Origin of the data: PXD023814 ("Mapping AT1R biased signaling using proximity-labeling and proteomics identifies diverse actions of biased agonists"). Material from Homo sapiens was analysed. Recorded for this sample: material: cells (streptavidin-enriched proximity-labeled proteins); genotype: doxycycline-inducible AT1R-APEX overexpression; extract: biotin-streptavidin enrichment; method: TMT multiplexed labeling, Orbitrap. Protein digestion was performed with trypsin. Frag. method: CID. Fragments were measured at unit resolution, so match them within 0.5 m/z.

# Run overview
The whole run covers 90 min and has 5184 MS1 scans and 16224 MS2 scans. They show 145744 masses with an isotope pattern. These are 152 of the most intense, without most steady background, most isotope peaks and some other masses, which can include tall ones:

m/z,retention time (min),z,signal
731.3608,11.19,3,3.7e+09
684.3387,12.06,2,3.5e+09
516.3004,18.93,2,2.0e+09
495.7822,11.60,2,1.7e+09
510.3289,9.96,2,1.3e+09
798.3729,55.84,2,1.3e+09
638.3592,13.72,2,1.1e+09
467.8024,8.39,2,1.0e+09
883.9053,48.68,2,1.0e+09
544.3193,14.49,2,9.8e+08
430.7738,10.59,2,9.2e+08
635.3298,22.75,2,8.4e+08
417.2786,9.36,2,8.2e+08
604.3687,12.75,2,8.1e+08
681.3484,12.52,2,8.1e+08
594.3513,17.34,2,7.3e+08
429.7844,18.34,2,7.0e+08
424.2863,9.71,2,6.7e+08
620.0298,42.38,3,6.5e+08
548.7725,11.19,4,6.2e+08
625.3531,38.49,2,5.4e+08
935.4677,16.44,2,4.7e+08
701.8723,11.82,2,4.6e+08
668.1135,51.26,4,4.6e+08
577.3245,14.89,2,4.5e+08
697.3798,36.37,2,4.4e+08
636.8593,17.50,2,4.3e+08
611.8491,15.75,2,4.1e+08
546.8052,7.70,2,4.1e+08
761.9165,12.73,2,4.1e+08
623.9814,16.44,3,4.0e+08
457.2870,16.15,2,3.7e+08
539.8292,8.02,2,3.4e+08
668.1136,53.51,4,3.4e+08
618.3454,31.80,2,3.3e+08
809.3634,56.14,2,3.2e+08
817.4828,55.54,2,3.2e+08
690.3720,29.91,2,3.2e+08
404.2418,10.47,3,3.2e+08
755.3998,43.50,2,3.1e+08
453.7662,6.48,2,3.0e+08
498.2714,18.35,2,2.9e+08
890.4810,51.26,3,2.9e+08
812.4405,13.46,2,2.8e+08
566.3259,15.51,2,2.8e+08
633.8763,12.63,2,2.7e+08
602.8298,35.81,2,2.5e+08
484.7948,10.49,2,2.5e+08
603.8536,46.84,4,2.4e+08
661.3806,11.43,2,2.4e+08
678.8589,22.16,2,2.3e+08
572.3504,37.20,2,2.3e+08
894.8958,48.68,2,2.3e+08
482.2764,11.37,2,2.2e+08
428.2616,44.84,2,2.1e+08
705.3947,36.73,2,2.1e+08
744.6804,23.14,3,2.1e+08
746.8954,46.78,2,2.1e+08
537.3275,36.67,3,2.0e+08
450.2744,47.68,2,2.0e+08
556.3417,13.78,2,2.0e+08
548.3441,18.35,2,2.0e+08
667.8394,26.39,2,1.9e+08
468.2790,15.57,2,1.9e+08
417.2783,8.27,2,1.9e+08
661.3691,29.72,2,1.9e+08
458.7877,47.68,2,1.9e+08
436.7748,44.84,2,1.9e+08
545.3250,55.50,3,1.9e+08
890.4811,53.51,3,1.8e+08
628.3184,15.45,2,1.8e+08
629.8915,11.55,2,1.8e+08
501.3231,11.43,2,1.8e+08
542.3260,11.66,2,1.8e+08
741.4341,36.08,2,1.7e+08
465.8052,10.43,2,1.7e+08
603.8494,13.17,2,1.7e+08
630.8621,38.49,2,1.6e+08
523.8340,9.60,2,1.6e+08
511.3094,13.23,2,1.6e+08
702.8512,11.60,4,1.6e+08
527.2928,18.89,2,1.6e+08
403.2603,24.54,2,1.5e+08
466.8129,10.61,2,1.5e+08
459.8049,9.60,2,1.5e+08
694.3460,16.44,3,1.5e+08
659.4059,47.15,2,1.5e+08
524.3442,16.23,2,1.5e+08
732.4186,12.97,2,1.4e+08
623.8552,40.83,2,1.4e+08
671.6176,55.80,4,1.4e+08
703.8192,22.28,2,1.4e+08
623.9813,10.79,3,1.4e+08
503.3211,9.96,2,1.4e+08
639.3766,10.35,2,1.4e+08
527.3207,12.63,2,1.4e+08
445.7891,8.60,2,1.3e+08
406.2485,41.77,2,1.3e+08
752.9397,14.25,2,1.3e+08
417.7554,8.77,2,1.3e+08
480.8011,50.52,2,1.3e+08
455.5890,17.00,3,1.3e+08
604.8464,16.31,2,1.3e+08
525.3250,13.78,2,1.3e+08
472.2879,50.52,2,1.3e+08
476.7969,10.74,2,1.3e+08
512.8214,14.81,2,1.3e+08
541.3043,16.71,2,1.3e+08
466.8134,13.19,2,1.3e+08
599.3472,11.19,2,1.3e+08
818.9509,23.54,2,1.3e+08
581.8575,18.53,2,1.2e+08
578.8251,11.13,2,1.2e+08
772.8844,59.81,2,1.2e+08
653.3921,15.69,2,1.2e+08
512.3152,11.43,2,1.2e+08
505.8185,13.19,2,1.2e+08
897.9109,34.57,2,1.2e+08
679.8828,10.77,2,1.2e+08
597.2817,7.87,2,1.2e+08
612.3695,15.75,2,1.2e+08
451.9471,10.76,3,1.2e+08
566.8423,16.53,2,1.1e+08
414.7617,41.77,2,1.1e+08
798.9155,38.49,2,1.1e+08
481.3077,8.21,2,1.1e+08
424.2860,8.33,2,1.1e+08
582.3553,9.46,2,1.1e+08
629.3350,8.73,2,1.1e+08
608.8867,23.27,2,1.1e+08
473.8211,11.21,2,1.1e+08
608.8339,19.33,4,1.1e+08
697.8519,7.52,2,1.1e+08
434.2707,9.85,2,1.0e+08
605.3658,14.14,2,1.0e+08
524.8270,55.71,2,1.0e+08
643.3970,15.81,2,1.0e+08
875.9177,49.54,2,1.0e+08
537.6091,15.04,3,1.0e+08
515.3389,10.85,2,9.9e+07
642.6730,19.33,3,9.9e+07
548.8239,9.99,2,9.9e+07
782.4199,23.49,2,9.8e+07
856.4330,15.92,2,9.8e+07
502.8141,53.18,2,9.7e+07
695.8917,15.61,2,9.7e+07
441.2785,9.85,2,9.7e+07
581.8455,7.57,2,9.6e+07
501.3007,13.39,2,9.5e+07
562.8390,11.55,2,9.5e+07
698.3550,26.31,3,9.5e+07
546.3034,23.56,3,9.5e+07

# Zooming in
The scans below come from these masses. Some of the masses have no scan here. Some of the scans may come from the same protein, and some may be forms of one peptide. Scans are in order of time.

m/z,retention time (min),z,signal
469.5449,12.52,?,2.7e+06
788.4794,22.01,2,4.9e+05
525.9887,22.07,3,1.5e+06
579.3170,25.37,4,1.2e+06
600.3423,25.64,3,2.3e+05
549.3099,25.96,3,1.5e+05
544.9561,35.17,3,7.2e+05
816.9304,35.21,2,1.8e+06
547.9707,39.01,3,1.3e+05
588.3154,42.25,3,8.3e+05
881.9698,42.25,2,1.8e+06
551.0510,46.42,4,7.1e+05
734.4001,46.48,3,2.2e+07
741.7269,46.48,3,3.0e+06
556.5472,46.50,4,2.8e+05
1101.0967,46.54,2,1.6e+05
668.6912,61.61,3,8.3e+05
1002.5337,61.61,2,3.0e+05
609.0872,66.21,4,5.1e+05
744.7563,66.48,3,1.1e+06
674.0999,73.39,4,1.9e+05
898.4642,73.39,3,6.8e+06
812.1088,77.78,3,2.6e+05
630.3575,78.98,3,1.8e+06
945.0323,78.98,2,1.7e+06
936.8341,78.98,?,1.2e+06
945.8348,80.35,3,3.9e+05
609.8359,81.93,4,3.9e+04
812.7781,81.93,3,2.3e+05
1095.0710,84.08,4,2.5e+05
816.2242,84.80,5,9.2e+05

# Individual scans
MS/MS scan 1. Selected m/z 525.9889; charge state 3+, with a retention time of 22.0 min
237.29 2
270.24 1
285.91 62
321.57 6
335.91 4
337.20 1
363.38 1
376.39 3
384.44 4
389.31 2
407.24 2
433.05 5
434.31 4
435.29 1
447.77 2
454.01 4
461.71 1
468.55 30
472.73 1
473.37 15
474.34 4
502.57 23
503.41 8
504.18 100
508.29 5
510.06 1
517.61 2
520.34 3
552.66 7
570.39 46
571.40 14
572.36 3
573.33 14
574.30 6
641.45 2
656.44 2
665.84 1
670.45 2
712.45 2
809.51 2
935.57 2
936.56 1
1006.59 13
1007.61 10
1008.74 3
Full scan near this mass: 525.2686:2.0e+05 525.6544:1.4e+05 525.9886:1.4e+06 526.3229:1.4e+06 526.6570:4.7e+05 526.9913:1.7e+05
Labelled peaks: 376.39 = y1, 473.37 = y2, 237.29 = y2++, 570.39 = y3, 285.91 = y3++, 641.45 = y4, 712.45 = y5, 809.51 = y6, 454.01 = y7++, 502.57 = y8++, 573.33 = b3, 670.45 = b4, 384.44 = b5++, 935.57 = b7, 468.55 = b7++, 1006.59 = b8, 504.18 = b8++, 474.34 = y2 iso1, 571.40 = y3 iso1, 574.30 = b3 iso1, 936.56 = b7 iso1, 1007.61 = b8 iso1
Peptide: [TMT6plex]-ETLPPPAAPPK[TMT6plex] [99%]
From: Ras-associated and pleckstrin homology domains-containing protein 1 (RAPH1, Q70E73)

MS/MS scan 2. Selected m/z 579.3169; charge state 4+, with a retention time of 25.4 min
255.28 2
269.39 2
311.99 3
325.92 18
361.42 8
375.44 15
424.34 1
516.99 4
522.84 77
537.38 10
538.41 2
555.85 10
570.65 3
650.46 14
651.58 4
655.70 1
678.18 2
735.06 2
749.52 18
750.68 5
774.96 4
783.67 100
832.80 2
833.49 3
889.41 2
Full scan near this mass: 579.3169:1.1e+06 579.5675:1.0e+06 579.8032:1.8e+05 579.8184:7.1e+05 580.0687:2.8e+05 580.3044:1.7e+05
Labelled peaks: 570.65 = y9++, 783.67 = y13++, 522.84 = y13+++, 832.80 = y14++, 555.85 = y14+++, 424.34 = b2, 537.38 = b3, 269.39 = b3++, 650.46 = b4, 325.92 = b4++, 749.52 = b5, 375.44 = b5++, 538.41 = b3 iso1, 651.58 = b4 iso1, 750.68 = b5 iso1
Peptide: [TMT6plex]-HGLLVPNNTTDQELQHIR [90%]
From: Eukaryotic translation initiation factor 6 (EIF6, P56537)

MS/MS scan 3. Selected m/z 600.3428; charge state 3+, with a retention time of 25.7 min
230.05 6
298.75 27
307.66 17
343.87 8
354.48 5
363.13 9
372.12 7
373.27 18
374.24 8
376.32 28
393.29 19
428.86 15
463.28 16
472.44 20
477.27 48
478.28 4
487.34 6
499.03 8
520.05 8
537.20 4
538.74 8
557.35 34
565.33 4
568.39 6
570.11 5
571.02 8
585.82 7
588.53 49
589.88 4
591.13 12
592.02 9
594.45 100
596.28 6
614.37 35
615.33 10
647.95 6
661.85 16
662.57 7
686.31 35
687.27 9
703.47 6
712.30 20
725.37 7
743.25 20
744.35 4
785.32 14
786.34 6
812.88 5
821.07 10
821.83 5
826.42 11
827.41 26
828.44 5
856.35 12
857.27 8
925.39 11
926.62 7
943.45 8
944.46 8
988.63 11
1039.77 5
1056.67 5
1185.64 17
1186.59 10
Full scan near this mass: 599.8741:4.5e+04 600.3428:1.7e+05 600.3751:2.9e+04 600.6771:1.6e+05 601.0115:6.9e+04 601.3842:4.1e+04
Labelled peaks: 376.32 = y1, 477.27 = y2, 614.37 = y3, 307.66 = y3++, 743.25 = y4, 557.35 = y8++, 686.31 = b4, 785.32 = b5, 393.29 = b5++, 1056.67 = b8, 1185.64 = b9, 661.85 = b10++, 712.30 = b11++, 596.28 = y3-H2O, 725.37 = y4-H2O, 703.47 = b11-H2O++, 343.87 = b4++ or b1, 428.86 = b6++ or y5++, 463.28 = b7-H2O++ or y6-H2O++, 472.44 = y6++ or b7++, 856.35 = b6 or y5, 925.39 = b7-H2O or y6-H2O, 943.45 = y6 or b7, 594.45 = prec-H2O+++, 478.28 = y2 iso1, 615.33 = y3 iso1, 687.27 = b4 iso1, 744.35 = y4 iso1, 786.34 = b5 iso1, 1186.59 = b9 iso1
Peptide: [TMT6plex]-NLNDVASLEHTK[TMT6plex] [99%]
From: Ras-related protein Rab-34 (RAB34, Q9BZG1)

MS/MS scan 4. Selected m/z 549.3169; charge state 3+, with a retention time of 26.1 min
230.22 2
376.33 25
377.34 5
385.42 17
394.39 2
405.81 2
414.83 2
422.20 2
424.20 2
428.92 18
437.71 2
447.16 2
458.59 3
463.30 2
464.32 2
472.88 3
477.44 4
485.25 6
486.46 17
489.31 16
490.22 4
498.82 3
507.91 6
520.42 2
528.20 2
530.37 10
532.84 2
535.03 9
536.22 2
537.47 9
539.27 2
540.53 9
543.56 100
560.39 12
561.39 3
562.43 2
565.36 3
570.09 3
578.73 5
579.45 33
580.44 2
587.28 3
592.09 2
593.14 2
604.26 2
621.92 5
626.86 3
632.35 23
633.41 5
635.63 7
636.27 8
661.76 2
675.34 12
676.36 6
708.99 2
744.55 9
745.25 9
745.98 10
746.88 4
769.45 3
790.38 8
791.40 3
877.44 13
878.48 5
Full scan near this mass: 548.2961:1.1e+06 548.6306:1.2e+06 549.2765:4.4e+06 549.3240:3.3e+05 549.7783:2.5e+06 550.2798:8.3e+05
Labelled peaks: 376.33 = y1, 489.31 = y2, 560.39 = y3, 675.34 = y4, 790.38 = y5, 877.44 = y6, 507.91 = y7++, 485.25 = b3, 632.35 = b4, 769.45 = b5, 385.42 = b5++, 428.92 = b6++, 486.46 = b7++, 579.45 = b9++, 377.34 = y1 iso1, 490.22 = y2 iso1, 561.39 = y3 iso1, 633.41 = b4 iso1, 676.36 = y4 iso1, 791.40 = y5 iso1, 878.48 = y6 iso1
Peptide: [TMT6plex]-AAIFHSDDALK[TMT6plex] [99%]
From: Solute carrier family 12 member 6 (SLC12A6, Q9UHW9)

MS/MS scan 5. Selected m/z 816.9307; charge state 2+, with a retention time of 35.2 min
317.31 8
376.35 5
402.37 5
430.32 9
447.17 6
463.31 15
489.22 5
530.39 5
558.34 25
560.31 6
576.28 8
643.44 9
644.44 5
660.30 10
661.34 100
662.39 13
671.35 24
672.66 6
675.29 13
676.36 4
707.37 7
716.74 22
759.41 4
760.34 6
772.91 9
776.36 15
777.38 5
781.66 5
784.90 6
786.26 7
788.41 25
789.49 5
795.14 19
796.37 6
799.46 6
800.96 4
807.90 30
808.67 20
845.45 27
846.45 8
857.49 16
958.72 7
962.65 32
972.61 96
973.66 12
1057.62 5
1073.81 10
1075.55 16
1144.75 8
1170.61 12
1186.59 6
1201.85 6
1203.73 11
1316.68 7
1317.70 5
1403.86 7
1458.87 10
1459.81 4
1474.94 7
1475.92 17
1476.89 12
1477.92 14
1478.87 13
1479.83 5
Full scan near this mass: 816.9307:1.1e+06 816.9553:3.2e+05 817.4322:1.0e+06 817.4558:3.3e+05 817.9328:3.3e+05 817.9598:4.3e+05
Labelled peaks: 489.22 = y4, 560.31 = y5, 661.34 = y6, 776.36 = y7, 962.65 = y8, 1075.55 = y9, 1203.73 = y10, 1316.68 = y11, 317.31 = b1, 430.32 = b2, 558.34 = b3, 671.35 = b4, 857.49 = b5, 972.61 = b6, 1144.75 = b8, 1458.87 = b11, 759.41 = y7-NH3, 1057.62 = y9-H2O, 1186.59 = y10-NH3, 402.37 = a2, 530.39 = a3, 643.44 = a4, 807.90 = prec-H2O++, 662.39 = y6 iso1, 777.38 = y7 iso1, 973.66 = b6 iso1, 1317.70 = y11 iso1, 1459.81 = b11 iso1
Peptide: [TMT6plex]-SLQLWDTAGQER [99%]
From: Ras-related protein Rab-34 (RAB34, Q9BZG1)

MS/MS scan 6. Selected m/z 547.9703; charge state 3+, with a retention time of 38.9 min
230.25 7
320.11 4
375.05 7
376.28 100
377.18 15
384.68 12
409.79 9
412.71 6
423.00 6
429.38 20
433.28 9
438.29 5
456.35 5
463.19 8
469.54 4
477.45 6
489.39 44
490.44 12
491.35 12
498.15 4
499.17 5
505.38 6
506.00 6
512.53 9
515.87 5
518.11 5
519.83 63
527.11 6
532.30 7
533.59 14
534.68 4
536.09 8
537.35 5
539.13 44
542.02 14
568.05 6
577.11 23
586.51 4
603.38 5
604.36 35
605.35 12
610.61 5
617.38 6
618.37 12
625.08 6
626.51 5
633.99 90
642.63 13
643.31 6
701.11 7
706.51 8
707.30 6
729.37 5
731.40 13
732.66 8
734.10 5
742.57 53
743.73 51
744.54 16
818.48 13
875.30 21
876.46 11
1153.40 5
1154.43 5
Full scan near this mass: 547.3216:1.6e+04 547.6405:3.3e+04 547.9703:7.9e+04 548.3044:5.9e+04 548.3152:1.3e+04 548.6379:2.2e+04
Labelled peaks: 376.28 = y1, 489.39 = y2, 604.36 = y3, 412.71 = y5++, 456.35 = y6++, 618.37 = b3, 731.40 = b4, 818.48 = b5, 409.79 = b5++, 438.29 = b6++, 519.83 = b7++, 633.99 = b9++, 429.38 = b6-H2O++, 577.11 = b8++ or y8++, 542.02 = prec-H2O+++, 377.18 = y1 iso1, 490.44 = y2 iso1, 605.35 = y3 iso1
Peptide: [TMT6plex]-C[Carbamidomethyl]VELSGYDLK[TMT6plex] [99%]
From: Guanine nucleotide-binding protein G(z) subunit alpha (GNAZ, P19086)

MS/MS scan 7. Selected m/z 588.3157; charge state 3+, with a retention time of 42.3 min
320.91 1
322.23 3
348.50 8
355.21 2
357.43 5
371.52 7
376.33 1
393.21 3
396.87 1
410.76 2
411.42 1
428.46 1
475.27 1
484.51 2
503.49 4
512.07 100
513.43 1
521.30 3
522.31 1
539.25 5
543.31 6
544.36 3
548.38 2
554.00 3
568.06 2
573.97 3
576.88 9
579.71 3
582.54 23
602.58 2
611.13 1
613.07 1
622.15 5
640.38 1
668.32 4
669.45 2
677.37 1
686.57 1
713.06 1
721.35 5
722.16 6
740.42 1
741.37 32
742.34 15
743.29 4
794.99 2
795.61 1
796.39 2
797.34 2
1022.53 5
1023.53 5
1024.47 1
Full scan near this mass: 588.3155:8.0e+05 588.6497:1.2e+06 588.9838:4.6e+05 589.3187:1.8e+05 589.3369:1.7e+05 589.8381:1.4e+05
Labelled peaks: 322.23 = y2, 393.21 = y3, 521.30 = y4, 796.39 = y6, 1022.53 = y8, 512.07 = y8++, 543.31 = b3, 741.37 = b5, 721.35 = b11++, 539.25 = b8-H2O++, 582.54 = prec-H2O+++, 522.31 = y4 iso1, 544.36 = b3 iso1, 742.34 = b5 iso1, 797.34 = y6 iso1
Peptide: [TMT6plex]-VVDPTPEQFQAFR [99%]
From: RAF proto-oncogene serine/threonine-protein kinase (RAF1, P04049)

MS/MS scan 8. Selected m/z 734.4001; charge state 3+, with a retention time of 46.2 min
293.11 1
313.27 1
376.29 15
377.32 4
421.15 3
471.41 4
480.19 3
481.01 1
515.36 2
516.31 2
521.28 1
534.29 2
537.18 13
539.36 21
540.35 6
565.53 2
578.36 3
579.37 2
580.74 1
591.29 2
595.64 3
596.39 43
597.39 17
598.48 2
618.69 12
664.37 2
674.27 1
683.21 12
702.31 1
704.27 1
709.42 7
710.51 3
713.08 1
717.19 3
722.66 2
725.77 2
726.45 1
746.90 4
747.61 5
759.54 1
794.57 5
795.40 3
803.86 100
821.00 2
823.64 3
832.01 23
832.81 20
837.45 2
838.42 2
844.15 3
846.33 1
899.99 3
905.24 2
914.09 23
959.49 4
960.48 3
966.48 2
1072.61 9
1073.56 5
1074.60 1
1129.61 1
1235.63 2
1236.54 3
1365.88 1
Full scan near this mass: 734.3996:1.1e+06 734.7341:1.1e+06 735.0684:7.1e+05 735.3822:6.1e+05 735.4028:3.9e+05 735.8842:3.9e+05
Labelled peaks: 376.29 = y1, 539.36 = y2, 596.39 = y3, 709.42 = y4, 837.45 = y5, 516.31 = b3, 959.49 = b8, 480.19 = b8++, 1072.61 = b9, 537.18 = b9++, 1235.63 = b10, 618.69 = b10++, 683.21 = b11++, 746.90 = b12++, 803.86 = b13++, 832.01 = b14++, 578.36 = y3-H2O, 471.41 = b8-H2O++, 794.57 = b13-H2O++, 377.32 = y1 iso1, 540.35 = y2 iso1, 579.37 = y3-H2O iso1, 597.39 = y3 iso1, 710.51 = y4 iso1, 1073.56 = b9 iso1
Peptide: [TMT6plex]-TANEGGSLLYEQLGYK[TMT6plex] [99%]
From: Sodium-coupled neutral amino acid symporter 2 (SLC38A2, Q96QD8)

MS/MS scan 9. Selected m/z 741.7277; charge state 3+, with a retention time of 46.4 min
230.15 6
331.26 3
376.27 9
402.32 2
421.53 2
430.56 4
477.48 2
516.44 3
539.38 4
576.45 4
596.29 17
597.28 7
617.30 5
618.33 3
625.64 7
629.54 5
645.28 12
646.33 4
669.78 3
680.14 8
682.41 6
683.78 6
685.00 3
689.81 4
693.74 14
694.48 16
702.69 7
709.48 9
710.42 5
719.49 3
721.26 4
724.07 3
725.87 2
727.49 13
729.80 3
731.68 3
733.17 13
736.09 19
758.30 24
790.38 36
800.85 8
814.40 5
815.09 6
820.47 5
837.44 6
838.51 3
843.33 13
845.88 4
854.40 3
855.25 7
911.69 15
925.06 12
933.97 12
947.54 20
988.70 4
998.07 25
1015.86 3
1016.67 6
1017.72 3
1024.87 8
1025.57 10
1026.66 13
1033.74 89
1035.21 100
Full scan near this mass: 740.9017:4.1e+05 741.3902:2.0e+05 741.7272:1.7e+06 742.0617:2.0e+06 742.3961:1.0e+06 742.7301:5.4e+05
Relative to scan 8, this peptide measures about 21.98 Da heavier. Recurring here: scan 8's b3, y1, y2, y3, y4 and y5. Shifted by that mass, divided by the ion's charge: scan 8's b11++ to 693.74, b12++ to 758.30, b13++ to 814.40, b14++ to 843.33.
Labelled peaks: 376.27 = y1, 539.38 = y2, 596.29 = y3, 709.48 = y4, 837.44 = y5, 733.17 = y10++, 790.38 = y12++, 854.40 = y13++, 911.69 = y14++, 331.26 = b1, 402.32 = b2, 516.44 = b3, 645.28 = b4, 693.74 = b11++, 758.30 = b12++, 814.40 = b13++, 843.33 = b14++, 820.47 = y5-NH3, 736.09 = prec-H2O+++, 597.28 = y3 iso1, 646.33 = b4 iso1, 710.42 = y4 iso1, 838.51 = y5 iso1
Peptide: [TMT6plex]-TANEGGSLLYEQLGYK[TMT6plex] with a sodium ion in place of a proton (+21.982 Da); the site is not settled [90%]
From: Sodium-coupled neutral amino acid symporter 2 (SLC38A2, Q96QD8)

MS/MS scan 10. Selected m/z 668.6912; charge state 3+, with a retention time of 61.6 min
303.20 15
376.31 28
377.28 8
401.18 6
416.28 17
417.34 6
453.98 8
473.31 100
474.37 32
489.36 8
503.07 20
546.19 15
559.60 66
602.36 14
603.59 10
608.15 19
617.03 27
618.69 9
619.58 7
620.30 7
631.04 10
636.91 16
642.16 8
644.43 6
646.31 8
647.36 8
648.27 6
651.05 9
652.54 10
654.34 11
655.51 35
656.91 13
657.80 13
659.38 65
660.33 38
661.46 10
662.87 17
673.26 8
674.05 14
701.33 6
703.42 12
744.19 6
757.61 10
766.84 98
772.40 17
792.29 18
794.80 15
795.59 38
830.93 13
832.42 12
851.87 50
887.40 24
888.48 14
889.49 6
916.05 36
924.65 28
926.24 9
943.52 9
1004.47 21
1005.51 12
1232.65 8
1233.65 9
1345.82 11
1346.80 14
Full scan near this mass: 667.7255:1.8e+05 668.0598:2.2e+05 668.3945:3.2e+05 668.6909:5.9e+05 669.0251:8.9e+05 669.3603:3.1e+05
Labelled peaks: 303.20 = y2, 416.28 = y3, 473.31 = y4, 659.38 = y5, 772.40 = y6, 887.40 = y7, 489.36 = b3, 602.36 = b4, 703.42 = b5, 832.42 = b6, 1004.47 = b8, 503.07 = b8++, 559.60 = b9++, 1232.65 = b10, 617.03 = b10++, 1345.82 = b11, 673.26 = b11++, 766.84 = b12++, 794.80 = b13++, 851.87 = b14++, 662.87 = prec-H2O+++, 417.34 = y3 iso1, 474.37 = y4 iso1, 888.48 = y7 iso1, 1005.51 = b8 iso1
Peptide: [TMT6plex]-TGTLTEDGLDLWGIQR [99%]
From: Polyamine-transporting ATPase 13A3 (ATP13A3, Q9H7F0)

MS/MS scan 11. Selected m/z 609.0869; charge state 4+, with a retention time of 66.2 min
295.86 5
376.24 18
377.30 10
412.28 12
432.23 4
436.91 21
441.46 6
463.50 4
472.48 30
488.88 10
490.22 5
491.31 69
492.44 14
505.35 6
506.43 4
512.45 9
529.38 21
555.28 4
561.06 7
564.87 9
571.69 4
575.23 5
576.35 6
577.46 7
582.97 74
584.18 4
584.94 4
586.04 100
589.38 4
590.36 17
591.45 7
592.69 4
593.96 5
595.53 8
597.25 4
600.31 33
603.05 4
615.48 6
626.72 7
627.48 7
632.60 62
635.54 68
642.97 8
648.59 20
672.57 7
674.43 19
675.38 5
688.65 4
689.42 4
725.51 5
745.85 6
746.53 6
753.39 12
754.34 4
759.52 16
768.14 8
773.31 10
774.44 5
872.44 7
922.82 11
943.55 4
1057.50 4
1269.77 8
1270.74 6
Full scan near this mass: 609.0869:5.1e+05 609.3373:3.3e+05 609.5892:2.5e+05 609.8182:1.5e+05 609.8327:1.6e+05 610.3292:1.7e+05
Labelled peaks: 376.24 = y1, 491.31 = y2, 590.36 = y3, 295.86 = y3++, 753.39 = y4, 582.97 = y8++, 632.60 = y9++, 745.85 = y11++, 759.52 = b5, 872.44 = b6, 436.91 = b6++, 943.55 = b7, 472.48 = b7++, 1057.50 = b8, 529.38 = b8++, 586.04 = b9++, 1269.77 = b10, 635.54 = b10++, 922.82 = b15++, 492.44 = y2 iso1, 591.45 = y3 iso1, 754.34 = y4 iso1, 1270.74 = b10 iso1
Peptide: [TMT6plex]-SPTDEIANLVPSVQYVDK[TMT6plex] [99%]
From: Adenylate cyclase type 9 (ADCY9, O60503)

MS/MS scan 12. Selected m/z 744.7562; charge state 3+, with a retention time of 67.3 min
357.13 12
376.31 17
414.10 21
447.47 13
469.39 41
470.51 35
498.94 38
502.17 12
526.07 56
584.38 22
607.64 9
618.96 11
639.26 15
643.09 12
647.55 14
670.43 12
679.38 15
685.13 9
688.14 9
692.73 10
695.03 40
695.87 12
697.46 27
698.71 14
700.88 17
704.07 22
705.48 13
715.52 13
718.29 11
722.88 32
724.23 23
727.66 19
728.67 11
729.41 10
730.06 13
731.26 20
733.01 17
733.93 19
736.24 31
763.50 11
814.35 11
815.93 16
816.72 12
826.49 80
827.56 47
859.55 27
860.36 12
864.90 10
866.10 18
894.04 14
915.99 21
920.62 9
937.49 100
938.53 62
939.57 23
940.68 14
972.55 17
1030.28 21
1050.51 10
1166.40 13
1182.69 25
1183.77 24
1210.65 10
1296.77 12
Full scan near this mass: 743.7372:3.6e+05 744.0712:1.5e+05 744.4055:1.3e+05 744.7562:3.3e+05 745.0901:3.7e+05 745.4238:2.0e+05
Labelled peaks: 502.17 = y4, 639.26 = y5, 937.49 = y8, 469.39 = y8++, 1050.51 = y9, 526.07 = y9++, 618.96 = y11++, 647.55 = y12++, 704.07 = y13++, 584.38 = b4, 697.46 = b5, 826.49 = b6, 498.94 = b8++, 1182.69 = b10, 866.10 = b15++, 915.99 = b16++, 972.55 = b17++, 695.03 = y13-H2O++, 827.56 = b6 iso1, 938.53 = y8 iso1
Peptide: [TMT6plex]-IAVALEIGADLPSNHVIDR [99%]
From: Protein arginine N-methyltransferase 5 (PRMT5, O14744)

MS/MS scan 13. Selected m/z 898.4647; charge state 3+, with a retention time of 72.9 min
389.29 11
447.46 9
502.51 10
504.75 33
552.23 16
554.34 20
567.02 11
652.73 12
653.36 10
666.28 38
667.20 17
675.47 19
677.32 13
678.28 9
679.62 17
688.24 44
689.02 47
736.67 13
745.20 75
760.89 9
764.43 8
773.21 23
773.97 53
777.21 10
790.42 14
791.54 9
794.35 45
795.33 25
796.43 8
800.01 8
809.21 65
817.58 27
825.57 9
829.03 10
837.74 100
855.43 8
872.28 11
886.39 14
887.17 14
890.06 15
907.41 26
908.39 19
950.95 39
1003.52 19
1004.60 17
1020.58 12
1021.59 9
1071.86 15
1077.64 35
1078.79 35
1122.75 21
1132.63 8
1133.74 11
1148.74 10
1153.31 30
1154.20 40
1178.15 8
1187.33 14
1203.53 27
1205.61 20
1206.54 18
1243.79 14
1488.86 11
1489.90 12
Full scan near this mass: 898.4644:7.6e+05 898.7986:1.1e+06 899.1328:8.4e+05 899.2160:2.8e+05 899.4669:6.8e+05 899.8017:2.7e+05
Labelled peaks: 389.29 = y3, 552.23 = y4, 666.28 = y5, 794.35 = y6, 907.41 = y7, 1020.58 = y8, 1077.64 = y9, 1205.61 = y11, 677.32 = b4, 790.42 = b5, 1003.52 = b7, 1132.63 = b8, 688.24 = b11++, 1488.86 = b12, 745.20 = b12++, 809.21 = b14++, 837.74 = b15++, 950.95 = b17++, 1071.86 = b19++, 1153.31 = b20++, 764.43 = b13-H2O++, 800.01 = b14-H2O++, 886.39 = b6-H2O or y17-H2O++, 667.20 = y5 iso1, 791.54 = b5 iso1, 795.33 = y6 iso1, 908.39 = y7 iso1, 1021.59 = y8 iso1, 1206.54 = y11 iso1, 1489.90 = b12 iso1
Peptide: [TMT6plex]-SC[Carbamidomethyl]TVLNVEGDALGAGLLQNYVDR [99%]
From: Neutral amino acid transporter B(0) (SLC1A5, Q15758)

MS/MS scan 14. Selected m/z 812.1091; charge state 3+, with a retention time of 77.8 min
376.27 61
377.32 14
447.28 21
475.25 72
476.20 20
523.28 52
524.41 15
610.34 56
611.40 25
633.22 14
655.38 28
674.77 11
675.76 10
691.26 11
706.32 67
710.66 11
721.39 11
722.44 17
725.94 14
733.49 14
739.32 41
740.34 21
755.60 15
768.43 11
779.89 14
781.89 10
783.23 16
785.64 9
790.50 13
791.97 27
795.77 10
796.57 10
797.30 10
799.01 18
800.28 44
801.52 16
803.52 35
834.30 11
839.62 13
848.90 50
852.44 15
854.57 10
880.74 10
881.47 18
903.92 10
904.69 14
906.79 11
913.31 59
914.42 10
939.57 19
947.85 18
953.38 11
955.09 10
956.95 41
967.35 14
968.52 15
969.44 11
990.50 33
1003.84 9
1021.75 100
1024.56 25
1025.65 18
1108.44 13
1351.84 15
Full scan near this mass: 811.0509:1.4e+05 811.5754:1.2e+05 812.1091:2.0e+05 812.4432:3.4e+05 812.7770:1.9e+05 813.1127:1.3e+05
Labelled peaks: 376.27 = y1, 523.28 = y2, 610.34 = y3, 739.32 = y4, 852.44 = y5, 1024.56 = y7, 475.25 = b3, 968.52 = b8, 655.38 = b11++, 706.32 = b12++, 791.97 = b14++, 848.90 = b15++, 913.31 = b16++, 956.95 = b17++, 721.39 = y4-H2O, 447.28 = a3, 903.92 = y14++ or b16-H2O++, 377.32 = y1 iso1, 476.20 = b3 iso1, 524.41 = y2 iso1, 611.40 = y3 iso1, 740.34 = y4 iso1, 969.44 = b8 iso1, 1025.65 = y7 iso1
Peptide: [TMT6plex]-SSAPGPLELDLTGDLESFK[TMT6plex] [99%]
From: Rho GDP-dissociation inhibitor 1 (ARHGDIA, P52565)

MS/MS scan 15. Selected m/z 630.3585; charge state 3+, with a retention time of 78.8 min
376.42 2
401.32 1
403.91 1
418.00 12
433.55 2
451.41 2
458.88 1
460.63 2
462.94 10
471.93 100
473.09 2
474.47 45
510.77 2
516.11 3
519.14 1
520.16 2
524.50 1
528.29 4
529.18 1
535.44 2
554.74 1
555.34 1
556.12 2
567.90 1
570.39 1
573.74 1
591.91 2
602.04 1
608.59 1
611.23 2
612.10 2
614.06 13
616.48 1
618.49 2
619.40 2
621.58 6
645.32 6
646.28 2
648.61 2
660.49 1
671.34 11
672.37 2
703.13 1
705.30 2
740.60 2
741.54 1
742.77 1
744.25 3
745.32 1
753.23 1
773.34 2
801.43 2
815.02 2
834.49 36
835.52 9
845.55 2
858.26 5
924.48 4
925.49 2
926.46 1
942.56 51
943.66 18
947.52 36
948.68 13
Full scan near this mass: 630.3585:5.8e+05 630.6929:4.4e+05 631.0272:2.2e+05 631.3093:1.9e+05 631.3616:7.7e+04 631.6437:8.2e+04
Labelled peaks: 516.11 = y4, 645.32 = y5, 744.25 = y6, 845.55 = y7, 942.56 = y8, 471.93 = y8++, 671.34 = b5, 834.49 = b6, 418.00 = b6++, 947.52 = b7, 474.47 = b7++, 801.43 = b13++, 858.26 = b14++, 924.48 = y8-H2O, 462.94 = y8-H2O++, 614.06 = b10-H2O++, 646.28 = y5 iso1, 672.37 = b5 iso1, 745.32 = y6 iso1, 835.52 = b6 iso1, 925.49 = y8-H2O iso1, 943.66 = y8 iso1, 948.68 = b7 iso1
Peptide: [TMT6plex]-IAAADYIPTVEDILR [99%]
From: Guanine nucleotide-binding protein G(z) subunit alpha (GNAZ, P19086)

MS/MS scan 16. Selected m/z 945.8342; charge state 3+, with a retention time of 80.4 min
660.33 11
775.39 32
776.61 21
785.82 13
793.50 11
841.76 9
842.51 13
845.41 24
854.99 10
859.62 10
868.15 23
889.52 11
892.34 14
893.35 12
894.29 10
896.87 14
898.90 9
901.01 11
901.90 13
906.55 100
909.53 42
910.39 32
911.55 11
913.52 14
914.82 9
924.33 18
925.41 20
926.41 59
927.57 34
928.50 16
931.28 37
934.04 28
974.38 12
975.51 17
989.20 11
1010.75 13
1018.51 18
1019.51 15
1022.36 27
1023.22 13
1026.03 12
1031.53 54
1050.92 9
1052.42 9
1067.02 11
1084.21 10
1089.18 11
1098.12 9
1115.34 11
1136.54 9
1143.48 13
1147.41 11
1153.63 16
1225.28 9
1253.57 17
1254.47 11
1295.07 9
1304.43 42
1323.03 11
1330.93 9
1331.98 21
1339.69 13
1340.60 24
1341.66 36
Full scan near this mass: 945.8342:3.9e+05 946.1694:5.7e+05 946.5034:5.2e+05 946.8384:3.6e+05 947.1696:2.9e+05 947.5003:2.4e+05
Labelled peaks: none made
Peptide: unassigned

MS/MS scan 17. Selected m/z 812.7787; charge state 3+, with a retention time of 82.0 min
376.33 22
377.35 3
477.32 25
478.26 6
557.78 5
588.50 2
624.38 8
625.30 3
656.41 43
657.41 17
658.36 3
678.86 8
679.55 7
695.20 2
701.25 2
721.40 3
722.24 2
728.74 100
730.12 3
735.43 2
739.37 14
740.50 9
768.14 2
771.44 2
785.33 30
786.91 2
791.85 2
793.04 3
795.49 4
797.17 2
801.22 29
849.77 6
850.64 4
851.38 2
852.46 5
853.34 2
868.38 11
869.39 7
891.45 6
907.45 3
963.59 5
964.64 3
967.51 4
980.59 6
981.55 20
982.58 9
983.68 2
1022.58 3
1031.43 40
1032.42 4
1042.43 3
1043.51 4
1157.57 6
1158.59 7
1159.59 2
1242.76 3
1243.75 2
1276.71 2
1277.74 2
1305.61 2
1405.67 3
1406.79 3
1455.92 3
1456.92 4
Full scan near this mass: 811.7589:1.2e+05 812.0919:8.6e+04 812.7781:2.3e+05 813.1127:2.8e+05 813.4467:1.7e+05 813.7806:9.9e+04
Labelled peaks: 376.33 = y1, 477.32 = y2, 624.38 = y3, 739.37 = y4, 868.38 = y5, 981.55 = y6, 793.04 = y11++, 656.41 = b4, 852.46 = b6, 967.51 = b7, 557.78 = b8++, 1242.76 = b9, 678.86 = b10++, 728.74 = b11++, 785.33 = b12++, 980.59 = b15++, 1031.43 = b16++, 721.40 = y4-H2O, 851.38 = y5-NH3, 963.59 = y6-H2O, 735.43 = b5-H2O, 377.35 = y1 iso1, 478.26 = y2 iso1, 625.30 = y3 iso1, 657.41 = b4 iso1, 853.34 = b6 iso1, 869.39 = y5 iso1, 964.64 = y6-H2O iso1, 982.58 = y6 iso1, 1243.75 = b9 iso1
Peptide: [TMT6plex]-PETVPVDFQNVLEDFTK[TMT6plex] [90%]
From: Polyamine-transporting ATPase 13A3 (ATP13A3, Q9H7F0)

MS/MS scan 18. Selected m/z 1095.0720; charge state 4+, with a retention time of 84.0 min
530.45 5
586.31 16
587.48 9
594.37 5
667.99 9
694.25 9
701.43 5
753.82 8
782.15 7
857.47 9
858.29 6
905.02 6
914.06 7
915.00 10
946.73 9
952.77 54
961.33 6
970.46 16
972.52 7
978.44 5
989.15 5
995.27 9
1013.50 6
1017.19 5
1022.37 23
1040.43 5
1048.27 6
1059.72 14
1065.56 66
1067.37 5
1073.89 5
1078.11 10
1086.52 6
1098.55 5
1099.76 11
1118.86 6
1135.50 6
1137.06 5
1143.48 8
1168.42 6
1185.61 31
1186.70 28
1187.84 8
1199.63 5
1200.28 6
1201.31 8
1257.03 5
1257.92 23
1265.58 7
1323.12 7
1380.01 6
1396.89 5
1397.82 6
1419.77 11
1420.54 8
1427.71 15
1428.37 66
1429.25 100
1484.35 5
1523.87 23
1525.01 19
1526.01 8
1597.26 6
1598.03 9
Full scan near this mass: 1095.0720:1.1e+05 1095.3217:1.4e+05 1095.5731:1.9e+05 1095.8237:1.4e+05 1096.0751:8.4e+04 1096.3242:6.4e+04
Labelled peaks: 586.31 = y3, 701.43 = y4, 594.37 = y6++, 667.99 = y7++, 782.15 = y9++, 1199.63 = y16++, 1257.03 = y17++, 1427.71 = y20++, 995.27 = y21+++, 694.25 = b4, 857.47 = b5, 970.46 = b6, 1098.55 = b7, 1185.61 = b8, 1523.87 = b11, 1265.58 = b9-NH3, 858.29 = b5 iso1, 1186.70 = b8 iso1, 1525.01 = b11 iso1
Peptide: [TMT6plex]-GYEDYLQSPLQPLMDNLESQTYEVFEK[TMT6plex]DPIK[TMT6plex] [99%]
From: Protein arginine N-methyltransferase 5 (PRMT5, O14744)

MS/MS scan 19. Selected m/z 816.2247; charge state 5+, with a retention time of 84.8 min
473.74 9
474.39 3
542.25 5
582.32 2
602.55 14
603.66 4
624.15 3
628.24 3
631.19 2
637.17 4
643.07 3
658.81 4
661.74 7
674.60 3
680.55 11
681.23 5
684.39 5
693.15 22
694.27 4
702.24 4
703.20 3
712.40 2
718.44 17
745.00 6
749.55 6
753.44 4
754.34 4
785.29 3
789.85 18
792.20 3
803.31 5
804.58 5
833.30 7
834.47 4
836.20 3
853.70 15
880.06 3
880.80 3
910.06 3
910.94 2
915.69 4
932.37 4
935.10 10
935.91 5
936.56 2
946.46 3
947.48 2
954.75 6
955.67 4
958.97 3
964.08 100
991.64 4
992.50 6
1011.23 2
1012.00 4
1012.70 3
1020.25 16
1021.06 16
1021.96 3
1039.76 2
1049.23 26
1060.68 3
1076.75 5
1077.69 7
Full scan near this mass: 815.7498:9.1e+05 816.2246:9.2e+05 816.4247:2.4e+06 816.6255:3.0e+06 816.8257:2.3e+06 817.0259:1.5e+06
Labelled peaks: 803.31 = y7, 932.37 = y8, 693.15 = y12++, 631.19 = b4, 702.24 = b5, 833.30 = b6, 946.46 = b7, 473.74 = b7++, 602.55 = b9++, 853.70 = b14++, 935.10 = b15++, 1020.25 = y18++ or b17++, 703.20 = b5 iso1, 834.47 = b6 iso1, 947.48 = b7 iso1
Peptide: [TMT6plex]-NSEAAMLQELNFGAYLGLPAFLLPLNQEDNTNLAR [90%]
From: Protein arginine N-methyltransferase 5 (PRMT5, O14744)

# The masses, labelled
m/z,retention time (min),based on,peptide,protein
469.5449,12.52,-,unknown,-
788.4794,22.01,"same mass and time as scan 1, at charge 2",[TMT6plex]-ETLPPPAAPPK[TMT6plex],RAPH1
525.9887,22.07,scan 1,[TMT6plex]-ETLPPPAAPPK[TMT6plex],RAPH1
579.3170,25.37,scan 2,[TMT6plex]-HGLLVPNNTTDQELQHIR,EIF6
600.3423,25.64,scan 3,[TMT6plex]-NLNDVASLEHTK[TMT6plex],RAB34
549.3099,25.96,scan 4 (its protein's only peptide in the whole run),[TMT6plex]-AAIFHSDDALK[TMT6plex],SLC12A6 (rests on one peptide)
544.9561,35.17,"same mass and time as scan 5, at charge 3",[TMT6plex]-SLQLWDTAGQER,RAB34
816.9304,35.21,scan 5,[TMT6plex]-SLQLWDTAGQER,RAB34
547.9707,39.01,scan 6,[TMT6plex]-C[Carbamidomethyl]VELSGYDLK[TMT6plex],GNAZ
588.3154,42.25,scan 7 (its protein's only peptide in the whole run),[TMT6plex]-VVDPTPEQFQAFR,RAF1 (rests on one peptide)
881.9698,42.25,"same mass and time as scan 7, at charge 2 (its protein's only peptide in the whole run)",[TMT6plex]-VVDPTPEQFQAFR,RAF1 (rests on one peptide)
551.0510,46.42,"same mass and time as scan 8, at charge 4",[TMT6plex]-TANEGGSLLYEQLGYK[TMT6plex],SLC38A2
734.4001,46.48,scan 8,[TMT6plex]-TANEGGSLLYEQLGYK[TMT6plex],SLC38A2
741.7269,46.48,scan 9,"[TMT6plex]-TANEGGSLLYEQLGYK[TMT6plex] and a sodium ion in place of a proton (+21.982 Da), position not fixed by the fragments",SLC38A2
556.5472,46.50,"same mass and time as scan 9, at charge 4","[TMT6plex]-TANEGGSLLYEQLGYK[TMT6plex] plus a sodium ion in place of a proton (+21.982 Da), site not determined",SLC38A2
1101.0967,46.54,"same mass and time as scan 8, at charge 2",[TMT6plex]-TANEGGSLLYEQLGYK[TMT6plex],SLC38A2
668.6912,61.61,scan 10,[TMT6plex]-TGTLTEDGLDLWGIQR,ATP13A3
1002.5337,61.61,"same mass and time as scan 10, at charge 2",[TMT6plex]-TGTLTEDGLDLWGIQR,ATP13A3
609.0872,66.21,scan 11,[TMT6plex]-SPTDEIANLVPSVQYVDK[TMT6plex],ADCY9
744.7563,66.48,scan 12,[TMT6plex]-IAVALEIGADLPSNHVIDR,PRMT5
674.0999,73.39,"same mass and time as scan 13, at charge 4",[TMT6plex]-SC[Carbamidomethyl]TVLNVEGDALGAGLLQNYVDR,SLC1A5
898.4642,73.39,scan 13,[TMT6plex]-SC[Carbamidomethyl]TVLNVEGDALGAGLLQNYVDR,SLC1A5
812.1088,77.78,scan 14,[TMT6plex]-SSAPGPLELDLTGDLESFK[TMT6plex],ARHGDIA
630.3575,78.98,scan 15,[TMT6plex]-IAAADYIPTVEDILR,GNAZ
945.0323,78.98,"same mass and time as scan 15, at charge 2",[TMT6plex]-IAAADYIPTVEDILR,GNAZ
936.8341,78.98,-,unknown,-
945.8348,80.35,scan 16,unknown,-
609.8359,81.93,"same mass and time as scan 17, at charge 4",[TMT6plex]-PETVPVDFQNVLEDFTK[TMT6plex],ATP13A3
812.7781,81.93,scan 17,[TMT6plex]-PETVPVDFQNVLEDFTK[TMT6plex],ATP13A3
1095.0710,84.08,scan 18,[TMT6plex]-GYEDYLQSPLQPLMDNLESQTYEVFEK[TMT6plex]DPIK[TMT6plex],PRMT5
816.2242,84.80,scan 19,[TMT6plex]-NSEAAMLQELNFGAYLGLPAFLLPLNQEDNTNLAR,PRMT5

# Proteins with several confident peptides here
- Scans 3 and 5: 2 peptides of Ras-related protein Rab-34 (RAB34, Q9BZG1). These scans cover residues 102-113 and 133-144 of its 259 residues.
- Scans 6 and 15: 2 peptides of Guanine nucleotide-binding protein G(z) subunit alpha (GNAZ, P19086). These scans cover residues 163-177 and 225-234 of its 355 residues.
- Scans 10 and 17: 2 peptides of Polyamine-transporting ATPase 13A3 (ATP13A3, Q9H7F0). These scans cover residues 500-515 and 664-680 of its 1226 residues.
- Scans 12, 18 and 19: 3 peptides of Protein arginine N-methyltransferase 5 (PRMT5, O14744). These scans cover residues 102-136, 202-220 and 303-333 of its 637 residues.